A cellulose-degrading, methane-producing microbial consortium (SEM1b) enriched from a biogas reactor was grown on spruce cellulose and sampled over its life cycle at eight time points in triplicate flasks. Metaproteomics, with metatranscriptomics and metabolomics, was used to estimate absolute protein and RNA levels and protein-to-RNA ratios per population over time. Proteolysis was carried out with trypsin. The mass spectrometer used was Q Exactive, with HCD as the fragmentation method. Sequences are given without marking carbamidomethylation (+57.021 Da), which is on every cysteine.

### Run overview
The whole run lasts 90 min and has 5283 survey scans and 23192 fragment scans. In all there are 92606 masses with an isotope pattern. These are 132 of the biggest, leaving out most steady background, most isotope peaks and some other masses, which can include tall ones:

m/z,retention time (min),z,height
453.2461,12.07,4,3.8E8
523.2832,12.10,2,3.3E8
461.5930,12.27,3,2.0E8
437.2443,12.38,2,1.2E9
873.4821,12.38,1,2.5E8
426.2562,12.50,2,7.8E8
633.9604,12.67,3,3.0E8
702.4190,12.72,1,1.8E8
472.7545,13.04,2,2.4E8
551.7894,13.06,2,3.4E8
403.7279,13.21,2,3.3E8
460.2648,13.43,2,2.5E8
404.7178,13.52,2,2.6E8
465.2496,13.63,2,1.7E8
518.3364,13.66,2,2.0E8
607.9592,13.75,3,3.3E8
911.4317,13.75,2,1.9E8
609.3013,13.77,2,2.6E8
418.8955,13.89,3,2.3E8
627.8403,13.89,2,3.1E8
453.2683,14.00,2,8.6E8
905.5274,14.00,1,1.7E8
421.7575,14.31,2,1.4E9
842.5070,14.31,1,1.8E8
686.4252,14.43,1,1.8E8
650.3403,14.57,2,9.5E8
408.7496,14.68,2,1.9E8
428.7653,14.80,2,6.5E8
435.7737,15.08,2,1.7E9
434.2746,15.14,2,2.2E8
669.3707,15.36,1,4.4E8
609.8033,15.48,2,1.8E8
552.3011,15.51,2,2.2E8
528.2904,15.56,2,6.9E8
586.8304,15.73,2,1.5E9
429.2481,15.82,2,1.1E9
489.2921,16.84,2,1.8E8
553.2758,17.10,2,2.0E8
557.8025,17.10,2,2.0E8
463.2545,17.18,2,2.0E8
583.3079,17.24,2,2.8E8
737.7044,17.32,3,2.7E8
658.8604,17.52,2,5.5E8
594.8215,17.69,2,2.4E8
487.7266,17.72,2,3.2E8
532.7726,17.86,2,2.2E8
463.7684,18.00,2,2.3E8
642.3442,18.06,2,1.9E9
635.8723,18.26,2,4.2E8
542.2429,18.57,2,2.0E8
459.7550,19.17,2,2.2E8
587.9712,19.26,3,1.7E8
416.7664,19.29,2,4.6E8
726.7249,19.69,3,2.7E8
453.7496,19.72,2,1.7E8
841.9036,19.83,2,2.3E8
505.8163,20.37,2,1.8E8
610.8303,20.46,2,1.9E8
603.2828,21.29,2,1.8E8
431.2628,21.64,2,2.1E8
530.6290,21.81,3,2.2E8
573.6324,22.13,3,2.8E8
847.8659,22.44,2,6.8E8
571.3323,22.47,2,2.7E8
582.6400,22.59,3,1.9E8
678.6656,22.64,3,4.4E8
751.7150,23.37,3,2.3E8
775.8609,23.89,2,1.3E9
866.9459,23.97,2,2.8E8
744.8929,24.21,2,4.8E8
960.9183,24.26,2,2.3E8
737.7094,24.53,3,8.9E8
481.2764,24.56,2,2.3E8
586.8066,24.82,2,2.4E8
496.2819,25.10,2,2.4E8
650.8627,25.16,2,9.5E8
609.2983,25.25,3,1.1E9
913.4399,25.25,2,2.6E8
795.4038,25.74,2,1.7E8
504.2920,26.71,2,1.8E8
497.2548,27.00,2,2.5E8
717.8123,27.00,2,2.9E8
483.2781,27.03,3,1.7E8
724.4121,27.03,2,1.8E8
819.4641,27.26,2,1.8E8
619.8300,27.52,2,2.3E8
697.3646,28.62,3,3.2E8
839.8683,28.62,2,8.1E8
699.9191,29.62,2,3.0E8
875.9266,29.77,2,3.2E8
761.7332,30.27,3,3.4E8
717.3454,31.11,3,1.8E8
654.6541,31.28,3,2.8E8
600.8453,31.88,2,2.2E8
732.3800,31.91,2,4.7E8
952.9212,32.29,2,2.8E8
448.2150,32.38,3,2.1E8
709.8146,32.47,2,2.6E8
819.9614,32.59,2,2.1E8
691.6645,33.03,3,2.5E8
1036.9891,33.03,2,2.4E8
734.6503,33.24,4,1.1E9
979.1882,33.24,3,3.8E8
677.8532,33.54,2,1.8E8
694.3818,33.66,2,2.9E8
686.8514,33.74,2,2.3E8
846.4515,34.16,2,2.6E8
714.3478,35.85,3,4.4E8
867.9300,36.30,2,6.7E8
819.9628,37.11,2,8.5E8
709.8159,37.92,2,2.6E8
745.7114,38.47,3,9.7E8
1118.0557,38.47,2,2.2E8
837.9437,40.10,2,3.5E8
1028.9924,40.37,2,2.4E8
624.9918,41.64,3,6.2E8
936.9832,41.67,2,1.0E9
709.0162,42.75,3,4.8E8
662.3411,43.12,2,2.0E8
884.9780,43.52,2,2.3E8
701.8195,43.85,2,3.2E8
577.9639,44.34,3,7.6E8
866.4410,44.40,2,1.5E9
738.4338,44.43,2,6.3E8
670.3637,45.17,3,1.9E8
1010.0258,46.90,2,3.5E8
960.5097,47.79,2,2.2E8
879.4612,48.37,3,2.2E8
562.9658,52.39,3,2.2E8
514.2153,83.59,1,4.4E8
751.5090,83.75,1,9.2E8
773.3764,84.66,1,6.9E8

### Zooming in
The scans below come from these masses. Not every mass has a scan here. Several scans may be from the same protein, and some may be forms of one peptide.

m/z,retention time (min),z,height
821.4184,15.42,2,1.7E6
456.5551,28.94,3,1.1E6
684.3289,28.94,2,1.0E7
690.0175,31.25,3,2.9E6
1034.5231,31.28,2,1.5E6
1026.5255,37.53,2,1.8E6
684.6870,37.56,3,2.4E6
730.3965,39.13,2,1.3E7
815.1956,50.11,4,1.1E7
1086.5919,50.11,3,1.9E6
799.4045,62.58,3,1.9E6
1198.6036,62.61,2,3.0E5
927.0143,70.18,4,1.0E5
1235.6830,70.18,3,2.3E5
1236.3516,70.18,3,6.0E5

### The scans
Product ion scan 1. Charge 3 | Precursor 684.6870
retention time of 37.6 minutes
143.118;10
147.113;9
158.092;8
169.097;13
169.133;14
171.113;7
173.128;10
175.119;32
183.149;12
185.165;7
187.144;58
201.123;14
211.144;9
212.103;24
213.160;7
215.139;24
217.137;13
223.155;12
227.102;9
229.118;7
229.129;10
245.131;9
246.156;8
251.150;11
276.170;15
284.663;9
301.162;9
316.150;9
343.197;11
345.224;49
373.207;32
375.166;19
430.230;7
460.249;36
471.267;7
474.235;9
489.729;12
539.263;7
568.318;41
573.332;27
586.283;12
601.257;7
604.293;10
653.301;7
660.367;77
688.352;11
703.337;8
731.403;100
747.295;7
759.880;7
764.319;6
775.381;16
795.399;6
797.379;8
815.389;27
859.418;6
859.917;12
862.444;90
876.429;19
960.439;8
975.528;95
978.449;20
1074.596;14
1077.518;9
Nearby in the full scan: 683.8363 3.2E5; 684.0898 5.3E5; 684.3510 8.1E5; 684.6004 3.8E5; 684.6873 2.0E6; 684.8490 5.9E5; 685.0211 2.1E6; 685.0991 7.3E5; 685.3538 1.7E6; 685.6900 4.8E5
Peptide call: TLQSSSPNYVLMASLDVAR
Probability: 99%
Also possible: n/a
From: Arginine decarboxylase (COPRO5265_0657, B5Y8A8, Coprothermobacter proteolyticus)
Peak annotations:
int VA-CO	143.12
y1-NH3	158.09
int VA	171.11
int SL-CO	173.13
y1	175.12
int VL-CO	185.17
a2	187.14
int SL	201.12
int PN	212.10
int VL	213.16
b2	215.14
int LM-CO	217.14
int LD	229.12
y2-NH3	229.13
int LM	245.13
y2	246.16
int SLD	316.15
b3	343.20
y3	345.22
int PNY	375.17
b4	430.23
y4	460.25
int PNYV	474.24
y5	573.33
b6-H2O	586.28
b6	604.29
y6	660.37
y7	731.40
y14-NH3^2+	759.88
b8-H2O	797.38
b8	815.39
y8	862.44
b9-H2O	960.44
y9	975.53
b9	978.45
y10	1074.60
b10	1077.52

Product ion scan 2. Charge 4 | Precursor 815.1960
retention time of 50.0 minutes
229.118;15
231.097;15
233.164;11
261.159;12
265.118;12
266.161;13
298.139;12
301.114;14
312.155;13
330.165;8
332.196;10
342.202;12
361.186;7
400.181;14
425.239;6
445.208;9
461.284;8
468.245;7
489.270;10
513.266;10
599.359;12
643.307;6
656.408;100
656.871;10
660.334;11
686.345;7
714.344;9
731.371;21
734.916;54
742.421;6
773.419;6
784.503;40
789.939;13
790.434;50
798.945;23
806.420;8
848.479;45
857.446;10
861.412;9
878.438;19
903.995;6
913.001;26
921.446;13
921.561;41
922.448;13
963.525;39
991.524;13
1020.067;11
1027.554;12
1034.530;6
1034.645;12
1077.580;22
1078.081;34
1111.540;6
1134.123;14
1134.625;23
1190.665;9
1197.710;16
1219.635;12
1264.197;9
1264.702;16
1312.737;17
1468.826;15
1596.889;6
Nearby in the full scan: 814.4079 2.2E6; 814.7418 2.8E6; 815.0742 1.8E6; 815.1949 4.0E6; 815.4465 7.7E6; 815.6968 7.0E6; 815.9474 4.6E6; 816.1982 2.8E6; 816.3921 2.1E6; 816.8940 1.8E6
Peptide call: AFLGENVFLLDLTEVQGVDYLHKPTGILR
Probability: 99%
Also possible: n/a
From: Arginine decarboxylase (COPRO5265_0657, B5Y8A8, Coprothermobacter proteolyticus)
Peak annotations:
int LD	229.12
int TE	231.10
int FL-CO	233.16
int FL	261.16
int HK	266.16
int GEN	301.11
int DLT-H2O	312.16
int DLT	330.17
b3	332.20
int LLD	342.20
int NVF	361.19
int GENV	400.18
y8^2+	461.28
int FLLD	489.27
y10^2+	599.36
y6	656.41
y11^2+	656.87
b7-NH3	714.34
b7	731.37
y13^2+	734.92
y7	784.50
y14-H2O^2+	789.94
y14-NH3^2+	790.43
y14^2+	798.95
y15^2+	848.48
b8-NH3	861.41
b8	878.44
y16-H2O^2+	904.00
y16^2+	913.00
y8	921.56
y17^2+	963.53
b9	991.52
y18^2+	1020.07
y9	1034.65
y19^2+	1077.58
y19^2+ M+1	1078.08
y20^2+	1134.12
y20^2+ M+1	1134.63
y21^2+	1190.67
y10	1197.71
b11	1219.64
y22^2+	1264.20
y22^2+ M+1	1264.70
y11	1312.74
y13	1468.83
y14	1596.89

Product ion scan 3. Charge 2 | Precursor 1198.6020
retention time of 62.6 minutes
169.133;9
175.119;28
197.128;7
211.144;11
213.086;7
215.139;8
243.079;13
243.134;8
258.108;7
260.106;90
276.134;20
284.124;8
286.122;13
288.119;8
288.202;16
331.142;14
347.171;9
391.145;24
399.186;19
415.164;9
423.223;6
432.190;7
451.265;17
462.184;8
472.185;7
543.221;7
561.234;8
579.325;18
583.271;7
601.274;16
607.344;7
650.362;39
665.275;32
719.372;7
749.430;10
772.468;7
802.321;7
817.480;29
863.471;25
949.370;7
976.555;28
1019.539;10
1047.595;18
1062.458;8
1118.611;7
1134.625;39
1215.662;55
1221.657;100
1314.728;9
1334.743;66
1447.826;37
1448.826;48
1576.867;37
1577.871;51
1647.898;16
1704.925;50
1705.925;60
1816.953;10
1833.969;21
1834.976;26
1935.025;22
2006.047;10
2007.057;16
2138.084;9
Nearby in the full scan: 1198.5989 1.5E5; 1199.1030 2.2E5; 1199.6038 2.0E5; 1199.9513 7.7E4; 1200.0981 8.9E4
Peptide call: MQMATEGAELLSSALNVAQYLR
Probability: 99%
Also possible: n/a
From: Arginine decarboxylase (COPRO5265_0657, B5Y8A8, Coprothermobacter proteolyticus)
Peak annotations:
y1	175.12
int EL-CO	215.14
b2-NH3	243.08
int EL	243.13
int EGA	258.11
b2	260.11
int TEG	288.12
y2	288.20
int QMA	331.14
b3	391.15
int QMAT	432.19
y3	451.27
b4	462.18
y4	579.33
y5	650.36
y6	749.43
b8-H2O	802.32
y7	863.47
b9	949.37
y8	976.56
y9	1047.60
b10	1062.46
y10	1134.63
y11	1221.66
y12	1334.74
y13	1447.83
y13 M+1	1448.83
y14	1576.87
y14 M+1	1577.87
y15	1647.90
y16	1704.93
y16 M+1	1705.93
y17-NH3	1816.95
y17	1833.97
y17 M+1	1834.98
y18	1935.03
y19	2006.05
y19 M+1	2007.06

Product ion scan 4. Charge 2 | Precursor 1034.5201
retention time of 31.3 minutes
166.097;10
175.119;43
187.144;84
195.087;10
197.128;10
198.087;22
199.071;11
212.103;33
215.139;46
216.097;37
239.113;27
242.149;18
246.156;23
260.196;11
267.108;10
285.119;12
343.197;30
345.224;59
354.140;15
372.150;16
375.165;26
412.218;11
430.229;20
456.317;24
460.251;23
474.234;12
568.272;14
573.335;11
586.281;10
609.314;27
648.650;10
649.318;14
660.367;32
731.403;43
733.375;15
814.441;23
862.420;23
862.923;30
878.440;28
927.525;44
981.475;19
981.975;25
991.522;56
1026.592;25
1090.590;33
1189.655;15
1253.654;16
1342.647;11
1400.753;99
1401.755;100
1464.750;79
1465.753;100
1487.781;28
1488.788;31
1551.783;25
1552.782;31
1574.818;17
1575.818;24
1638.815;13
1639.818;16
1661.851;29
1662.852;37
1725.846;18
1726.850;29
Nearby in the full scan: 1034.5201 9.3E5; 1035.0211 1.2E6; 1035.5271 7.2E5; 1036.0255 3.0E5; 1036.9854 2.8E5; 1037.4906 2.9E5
Compared with scan 1, the neutral mass is about 15.99 Da heavier. Recurring here: that scan's b4, y1, y2, y3, y4, y5, y6 and y7. Shifted by that mass: that scan's y8 to 878.44, y9 to 991.52, y10 to 1090.59.
Peptide call: TLQSSSPNYVLM[+15.9949]ASLDVAR
Probability: 99%
Also possible: n/a
From: Arginine decarboxylase (COPRO5265_0657, B5Y8A8, Coprothermobacter proteolyticus)
Peak annotations:
y1	175.12
a2	187.14
b2-H2O	197.13
b2	215.14
y2	246.16
b3	343.20
y3	345.22
int PNY	375.17
b4-H2O	412.22
b4	430.23
y4	460.25
int PNYV	474.23
y5	573.34
b6-H2O	586.28
y6	660.37
y7	731.40
y8-CH4SO	814.44
y8	878.44
y9-CH4SO	927.53
y9	991.52
y10-CH4SO	1026.59
y10	1090.59
y11-CH4SO	1189.66
y11	1253.65
y13-CH4SO	1400.75
y13-CH4SO M+1	1401.76
y13	1464.75
y13 M+1	1465.75
y14-CH4SO	1487.78
y14-CH4SO M+1	1488.79
y14	1551.78
y14 M+1	1552.78
y15-CH4SO	1574.82
y15-CH4SO M+1	1575.82
y15	1638.82
y15 M+1	1639.82
y16-CH4SO	1661.85
y16-CH4SO M+1	1662.85
y16	1725.85
y16 M+1	1726.85

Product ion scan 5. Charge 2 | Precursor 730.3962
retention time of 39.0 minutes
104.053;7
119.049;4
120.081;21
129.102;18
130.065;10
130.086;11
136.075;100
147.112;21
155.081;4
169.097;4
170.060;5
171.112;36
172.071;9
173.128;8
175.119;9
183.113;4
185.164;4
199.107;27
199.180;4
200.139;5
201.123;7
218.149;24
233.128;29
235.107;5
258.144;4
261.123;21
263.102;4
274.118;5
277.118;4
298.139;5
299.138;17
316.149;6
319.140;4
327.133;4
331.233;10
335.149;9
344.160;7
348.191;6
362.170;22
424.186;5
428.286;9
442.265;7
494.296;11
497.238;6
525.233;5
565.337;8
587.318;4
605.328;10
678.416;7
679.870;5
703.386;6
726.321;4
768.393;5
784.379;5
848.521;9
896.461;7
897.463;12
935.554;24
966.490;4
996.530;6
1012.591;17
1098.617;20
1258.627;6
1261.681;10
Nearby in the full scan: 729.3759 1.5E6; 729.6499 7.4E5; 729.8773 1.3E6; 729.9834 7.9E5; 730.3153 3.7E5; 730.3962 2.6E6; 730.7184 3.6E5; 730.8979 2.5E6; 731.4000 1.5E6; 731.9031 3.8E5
Peptide call: TPYYSGLLAYIAK
Probability: 99%
Also possible: n/a
From: Arginine decarboxylase (COPRO5265_0657, B5Y8A8, Coprothermobacter proteolyticus)
Peak annotations:
y1-H2O	129.10
y1-NH3	130.09
imm(Y)	136.08
y1	147.11
a2	171.11
b2	199.11
y2-H2O	200.14
y2-NH3	201.12
y2	218.15
int PY-CO	233.13
int AY	235.11
int SGL	258.14
int PY	261.12
int YY-CO	299.14
int YY	327.13
y3	331.23
b3-H2O	344.16
int LAY	348.19
b3	362.17
int PYY	424.19
y4	494.30
a4	497.24
b4	525.23
y5	565.34
y6	678.42
y12^2+	679.87
y8	848.52
y9	935.55
b9	966.49
y10	1098.62
y11	1261.68

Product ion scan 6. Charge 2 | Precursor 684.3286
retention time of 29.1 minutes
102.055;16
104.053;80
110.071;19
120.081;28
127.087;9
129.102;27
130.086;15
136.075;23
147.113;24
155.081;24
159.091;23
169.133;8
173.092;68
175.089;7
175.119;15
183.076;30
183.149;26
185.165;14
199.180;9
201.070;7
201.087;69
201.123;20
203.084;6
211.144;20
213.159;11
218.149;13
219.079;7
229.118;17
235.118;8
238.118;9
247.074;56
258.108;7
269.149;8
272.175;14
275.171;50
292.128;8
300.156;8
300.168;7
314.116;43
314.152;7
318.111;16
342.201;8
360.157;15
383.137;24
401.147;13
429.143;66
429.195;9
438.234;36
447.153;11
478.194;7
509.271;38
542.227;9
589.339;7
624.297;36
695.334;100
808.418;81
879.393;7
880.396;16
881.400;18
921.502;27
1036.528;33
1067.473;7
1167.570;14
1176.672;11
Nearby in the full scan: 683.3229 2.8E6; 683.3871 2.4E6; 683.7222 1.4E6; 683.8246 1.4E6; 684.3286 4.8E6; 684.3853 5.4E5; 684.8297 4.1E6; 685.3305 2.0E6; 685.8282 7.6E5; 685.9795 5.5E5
Peptide call: EAMDLLADAYGAK
Probability: 99%
Also possible: n/a
From: Arginine decarboxylase (COPRO5265_0657, B5Y8A8, Coprothermobacter proteolyticus)
Peak annotations:
a1	102.06
imm(M)	104.05
y1-H2O	129.10
y1-NH3	130.09
imm(Y)	136.08
y1	147.11
a2	173.09
int AM-CO	175.09
b2-H2O	183.08
b2	201.09
y2-NH3	201.12
int AM	203.08
y2	218.15
int MD-CO	219.08
int DL	229.12
int MD	247.07
int ADA	258.11
y3	275.17
int AYG	292.13
int LAD	300.16
b3-H2O	314.12
int AMD	318.11
int DLL	342.20
int MDL	360.16
b4-H2O	429.14
y4	438.23
b4	447.15
y5	509.27
b5-H2O	542.23
y6	624.30
y7	695.33
y8	808.42
y9	921.50
y10	1036.53
y11	1167.57

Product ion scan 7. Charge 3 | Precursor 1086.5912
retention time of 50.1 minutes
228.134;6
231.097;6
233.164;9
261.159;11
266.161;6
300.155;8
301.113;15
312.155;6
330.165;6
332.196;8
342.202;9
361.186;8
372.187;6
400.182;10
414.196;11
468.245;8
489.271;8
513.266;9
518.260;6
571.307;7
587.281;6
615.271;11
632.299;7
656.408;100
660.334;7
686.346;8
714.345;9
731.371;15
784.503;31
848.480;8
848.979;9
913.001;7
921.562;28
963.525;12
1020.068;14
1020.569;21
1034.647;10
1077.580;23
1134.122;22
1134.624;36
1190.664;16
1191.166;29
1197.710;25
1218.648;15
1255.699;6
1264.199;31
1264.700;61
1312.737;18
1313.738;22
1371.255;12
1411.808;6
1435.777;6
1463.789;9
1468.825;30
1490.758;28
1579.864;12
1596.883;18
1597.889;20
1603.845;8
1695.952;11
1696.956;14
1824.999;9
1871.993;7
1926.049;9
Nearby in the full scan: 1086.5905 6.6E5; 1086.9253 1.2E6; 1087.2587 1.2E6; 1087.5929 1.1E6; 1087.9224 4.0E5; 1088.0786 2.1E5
Same neutral mass as scan 2, at another charge and at about the same time. Shared peaks include scan 2's y15^2+, y16^2+, y17^2+, y18^2+, y19^2+, y20^2+, y21^2+ and y22^2+.
Peptide call: AFLGENVFLLDLTEVQGVDYLHKPTGILR
Probability: 99%
Also possible: n/a
From: Arginine decarboxylase (COPRO5265_0657, B5Y8A8, Coprothermobacter proteolyticus)
Peak annotations:
int VQ	228.13
int TE	231.10
int FL-CO	233.16
int FL	261.16
int HK	266.16
int LGE	300.16
int GEN	301.11
int DLT-H2O	312.16
int DLT	330.17
b3	332.20
int LLD	342.20
int NVF	361.19
int GENV	400.18
int LGEN	414.20
int FLLD	489.27
b5	518.26
b6-NH3	615.27
b6	632.30
y6	656.41
b7-NH3	714.35
b7	731.37
y7	784.50
y15^2+	848.48
y15^2+ M+1	848.98
y16^2+	913.00
y8	921.56
y17^2+	963.53
y18^2+	1020.07
y18^2+ M+1	1020.57
y9	1034.65
y19^2+	1077.58
y20^2+	1134.12
y20^2+ M+1	1134.62
y21^2+	1190.66
y21^2+ M+1	1191.17
y10	1197.71
y22^2+	1264.20
y22^2+ M+1	1264.70
y11	1312.74
y23^2+	1313.74
y12	1411.81
y26^2+	1463.79
y13	1468.83
y14-NH3	1579.86
y14	1596.88
y14 M+1	1597.89
y15	1695.95
y15 M+1	1696.96
y16	1825.00
y17	1926.05

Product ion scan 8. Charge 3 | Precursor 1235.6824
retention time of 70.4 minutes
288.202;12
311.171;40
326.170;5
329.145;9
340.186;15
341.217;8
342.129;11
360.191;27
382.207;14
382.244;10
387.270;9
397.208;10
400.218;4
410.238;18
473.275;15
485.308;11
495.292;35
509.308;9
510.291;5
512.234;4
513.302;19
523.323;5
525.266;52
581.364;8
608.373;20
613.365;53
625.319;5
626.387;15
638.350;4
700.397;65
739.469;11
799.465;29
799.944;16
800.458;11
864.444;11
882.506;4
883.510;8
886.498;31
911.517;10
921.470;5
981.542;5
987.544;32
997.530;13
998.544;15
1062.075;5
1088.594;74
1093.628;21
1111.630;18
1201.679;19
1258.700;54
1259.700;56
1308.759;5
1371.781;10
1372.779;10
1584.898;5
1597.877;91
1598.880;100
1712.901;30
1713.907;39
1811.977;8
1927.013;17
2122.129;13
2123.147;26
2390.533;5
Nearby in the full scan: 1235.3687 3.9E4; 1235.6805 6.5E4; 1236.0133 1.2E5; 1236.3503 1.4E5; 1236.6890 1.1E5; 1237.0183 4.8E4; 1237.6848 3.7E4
Peptide call: SVVGGLILN[+0.9840]GSIPVYLPVNVDPELGITTSVSPEVLR
Probability: 90%
Also possible: n/a
From: Arginine decarboxylase (COPRO5265_0657, B5Y8A8, Coprothermobacter proteolyticus)
Peak annotations:
y2	288.20
int PVN	311.17
int PEV	326.17
int NVD	329.15
int PEL	340.19
int GGLI	341.22
int DPE	342.13
int PVY	360.19
b5-H2O	382.21
y3	387.27
int PELG	397.21
b5	400.22
int PVNV	410.24
int IPVY	473.28
a6	485.31
b6-H2O	495.29
int PELGI	510.29
b6	513.30
int PVNVD	525.27
b7-H2O	608.37
y5	613.37
b7	626.39
y6	700.40
b8	739.47
y7	799.47
y8	886.50
b10	911.52
y9	987.54
b11	998.54
y10	1088.59
b12-H2O	1093.63
b12	1111.63
y11	1201.68
y12	1258.70
y12 M+1	1259.70
y13	1371.78
y13 M+1	1372.78
y15	1597.88
y15 M+1	1598.88
y16	1712.90
y16 M+1	1713.91
y17	1811.98
y20	2122.13
y20 M+1	2123.15

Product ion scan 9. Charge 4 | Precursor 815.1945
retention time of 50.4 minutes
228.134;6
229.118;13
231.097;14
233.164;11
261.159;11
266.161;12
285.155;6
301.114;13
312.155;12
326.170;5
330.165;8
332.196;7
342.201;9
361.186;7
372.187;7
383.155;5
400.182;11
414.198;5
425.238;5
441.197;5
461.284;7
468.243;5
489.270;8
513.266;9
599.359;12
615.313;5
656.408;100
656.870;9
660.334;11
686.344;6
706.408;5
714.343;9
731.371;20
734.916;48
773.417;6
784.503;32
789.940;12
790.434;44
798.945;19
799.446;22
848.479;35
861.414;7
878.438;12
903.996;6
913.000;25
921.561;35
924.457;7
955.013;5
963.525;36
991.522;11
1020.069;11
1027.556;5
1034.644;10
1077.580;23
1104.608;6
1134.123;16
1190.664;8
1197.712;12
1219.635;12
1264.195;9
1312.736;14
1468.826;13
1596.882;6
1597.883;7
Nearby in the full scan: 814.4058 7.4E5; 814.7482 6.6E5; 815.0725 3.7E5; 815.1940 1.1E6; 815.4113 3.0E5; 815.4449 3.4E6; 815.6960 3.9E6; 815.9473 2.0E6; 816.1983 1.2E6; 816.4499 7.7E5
Same neutral mass as scan 7, in a different charge state and at about the same time. The peaks in common include scan 7's y15^2+, y16^2+, y17^2+, y18^2+, y19^2+, y20^2+, y21^2+ and y22^2+.
Peptide call: AFLGENVFLLDLTEVQGVDYLHKPTGILR
Probability: 99%
Also possible: n/a
From: Arginine decarboxylase (COPRO5265_0657, B5Y8A8, Coprothermobacter proteolyticus)
Peak annotations:
int VQ	228.13
int LD	229.12
int TE	231.10
int FL-CO	233.16
int FL	261.16
int HK	266.16
int VQG	285.16
int GEN	301.11
int DLT-H2O	312.16
int DLT	330.17
b3	332.20
int LLD	342.20
int NVF	361.19
int GENV	400.18
int LGEN	414.20
y8^2+	461.28
int FLLD	489.27
y10^2+	599.36
y6	656.41
y11^2+	656.87
y12^2+	706.41
b7-NH3	714.34
b7	731.37
y13^2+	734.92
y7	784.50
y14-H2O^2+	789.94
y14-NH3^2+	790.43
y14^2+	798.95
y14^2+ M+1	799.45
y15^2+	848.48
b8-NH3	861.41
b8	878.44
y16-H2O^2+	904.00
y16^2+	913.00
y8	921.56
y17-NH3^2+	955.01
y17^2+	963.53
b9	991.52
y18^2+	1020.07
y9	1034.64
y19^2+	1077.58
b10	1104.61
y20^2+	1134.12
y21^2+	1190.66
y10	1197.71
b11	1219.64
y22^2+	1264.20
y11	1312.74
y13	1468.83
y14	1596.88
y14 M+1	1597.88

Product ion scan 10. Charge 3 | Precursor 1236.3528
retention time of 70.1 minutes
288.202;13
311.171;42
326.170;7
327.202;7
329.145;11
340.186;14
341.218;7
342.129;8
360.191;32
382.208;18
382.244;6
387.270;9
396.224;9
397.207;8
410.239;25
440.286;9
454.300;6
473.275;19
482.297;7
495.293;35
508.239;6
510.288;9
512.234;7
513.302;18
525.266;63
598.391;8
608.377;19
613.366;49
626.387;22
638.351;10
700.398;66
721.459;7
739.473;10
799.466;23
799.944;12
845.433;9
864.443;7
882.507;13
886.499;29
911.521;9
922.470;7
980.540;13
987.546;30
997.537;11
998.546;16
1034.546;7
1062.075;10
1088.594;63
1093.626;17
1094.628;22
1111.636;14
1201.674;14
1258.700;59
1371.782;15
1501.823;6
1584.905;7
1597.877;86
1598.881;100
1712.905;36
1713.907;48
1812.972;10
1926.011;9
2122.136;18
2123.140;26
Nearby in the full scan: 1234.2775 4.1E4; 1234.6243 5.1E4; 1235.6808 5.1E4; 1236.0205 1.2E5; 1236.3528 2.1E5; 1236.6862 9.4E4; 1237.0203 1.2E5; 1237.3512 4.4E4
Peptide call: SVVGGLILN[+0.9840]GSIPVYLPVNVDPELGITTSVSPEVLR at M+2
Probability: 90%
Also possible: n/a
From: Arginine decarboxylase (COPRO5265_0657, B5Y8A8, Coprothermobacter proteolyticus)
Peak annotations:
y2	288.20
int PVN	311.17
int PEV	326.17
int VGGL	327.20
int NVD	329.15
int PEL	340.19
int GGLI	341.22
int DPE	342.13
int PVY	360.19
b5-H2O	382.21
y3	387.27
int PELG	397.21
int PVNV	410.24
int IPVY	473.28
b6-H2O	495.29
int PELGI	510.29
b6	513.30
int PVNVD	525.27
a7	598.39
b7-H2O	608.38
y5	613.37
b7	626.39
y6	700.40
b8-H2O	721.46
b8	739.47
y7	799.47
y8	886.50
b10	911.52
b11-H2O	980.54
y9	987.55
b11	998.55
y10	1088.59
b12-H2O	1093.63
b12-H2O M+1	1094.63
b12	1111.64
y11	1201.67
y12	1258.70
y13	1371.78
y15	1597.88
y15 M+1	1598.88
y16	1712.91
y16 M+1	1713.91
y18	1926.01
y20	2122.14
y20 M+1	2123.14

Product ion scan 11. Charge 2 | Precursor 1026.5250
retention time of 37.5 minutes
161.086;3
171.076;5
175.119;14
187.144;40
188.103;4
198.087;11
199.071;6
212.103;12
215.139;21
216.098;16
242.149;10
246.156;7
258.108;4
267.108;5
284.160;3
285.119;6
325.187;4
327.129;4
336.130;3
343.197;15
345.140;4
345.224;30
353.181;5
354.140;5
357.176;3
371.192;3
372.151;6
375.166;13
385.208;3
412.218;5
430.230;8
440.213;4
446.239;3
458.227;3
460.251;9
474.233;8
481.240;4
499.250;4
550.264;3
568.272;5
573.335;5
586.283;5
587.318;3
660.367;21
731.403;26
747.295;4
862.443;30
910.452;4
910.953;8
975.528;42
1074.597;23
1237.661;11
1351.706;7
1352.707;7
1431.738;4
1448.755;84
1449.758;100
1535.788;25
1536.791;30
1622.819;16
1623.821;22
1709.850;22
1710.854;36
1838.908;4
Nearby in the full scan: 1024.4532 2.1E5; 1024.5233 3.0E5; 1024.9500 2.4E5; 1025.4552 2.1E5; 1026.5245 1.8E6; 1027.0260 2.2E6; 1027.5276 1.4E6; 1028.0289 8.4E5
Same neutral mass as scan 1, in a different charge state and at about the same time. Shared peaks include scan 1's y3, y4, y5, y6, y7, y8, y9 and y10.
Peptide call: TLQSSSPNYVLMASLDVAR
Probability: 99%
Also possible: n/a
From: Arginine decarboxylase (COPRO5265_0657, B5Y8A8, Coprothermobacter proteolyticus)
Peak annotations:
y1	175.12
a2	187.14
int QS-CO	188.10
int QS-H2O	198.09
int PN	212.10
b2	215.14
int QS	216.10
int LQ	242.15
y2	246.16
b3-H2O	325.19
b3	343.20
y3	345.22
int PNY	375.17
b4-H2O	412.22
b4	430.23
y4	460.25
int PNYV	474.23
b5-H2O	499.25
y5	573.34
b6-H2O	586.28
int PNYVL	587.32
y6	660.37
y7	731.40
y8	862.44
y17-H2O^2+	910.45
y17-NH3^2+	910.95
y9	975.53
y10	1074.60
y11	1237.66
y12	1351.71
y12 M+1	1352.71
y13-NH3	1431.74
y13	1448.76
y13 M+1	1449.76
y14	1535.79
y14 M+1	1536.79
y15	1622.82
y15 M+1	1623.82
y16	1709.85
y16 M+1	1710.85

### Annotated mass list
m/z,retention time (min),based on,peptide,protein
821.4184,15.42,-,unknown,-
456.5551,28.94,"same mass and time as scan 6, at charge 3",EAMDLLADAYGAK,Arginine decarboxylase (B5Y8A8)
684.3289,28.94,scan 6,EAMDLLADAYGAK,Arginine decarboxylase (B5Y8A8)
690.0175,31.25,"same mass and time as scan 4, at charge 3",TLQSSSPNYVLM[+15.9949]ASLDVAR,Arginine decarboxylase (B5Y8A8)
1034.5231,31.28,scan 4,TLQSSSPNYVLM[+15.9949]ASLDVAR,Arginine decarboxylase (B5Y8A8)
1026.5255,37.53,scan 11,TLQSSSPNYVLMASLDVAR,Arginine decarboxylase (B5Y8A8)
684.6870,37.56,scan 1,TLQSSSPNYVLMASLDVAR,Arginine decarboxylase (B5Y8A8)
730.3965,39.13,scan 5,TPYYSGLLAYIAK,Arginine decarboxylase (B5Y8A8)
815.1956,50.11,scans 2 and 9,AFLGENVFLLDLTEVQGVDYLHKPTGILR,Arginine decarboxylase (B5Y8A8)
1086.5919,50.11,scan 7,AFLGENVFLLDLTEVQGVDYLHKPTGILR,Arginine decarboxylase (B5Y8A8)
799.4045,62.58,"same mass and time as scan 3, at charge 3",MQMATEGAELLSSALNVAQYLR,Arginine decarboxylase (B5Y8A8)
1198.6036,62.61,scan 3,MQMATEGAELLSSALNVAQYLR,Arginine decarboxylase (B5Y8A8)
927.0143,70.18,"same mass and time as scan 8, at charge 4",SVVGGLILN[+0.9840]GSIPVYLPVNVDPELGITTSVSPEVLR,Arginine decarboxylase (B5Y8A8)
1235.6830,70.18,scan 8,SVVGGLILN[+0.9840]GSIPVYLPVNVDPELGITTSVSPEVLR,Arginine decarboxylase (B5Y8A8)
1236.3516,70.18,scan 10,SVVGGLILN[+0.9840]GSIPVYLPVNVDPELGITTSVSPEVLR at M+2,Arginine decarboxylase (B5Y8A8)

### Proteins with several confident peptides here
- Scans 1, 2, 3, 4, 5, 6, 7, 8, 9, 10 and 11: 6 peptides of Arginine decarboxylase (COPRO5265_0657, B5Y8A8, Coprothermobacter proteolyticus). These scans cover residues 7-19, 41-82, 118-153 and 255-295 of its 485 residues.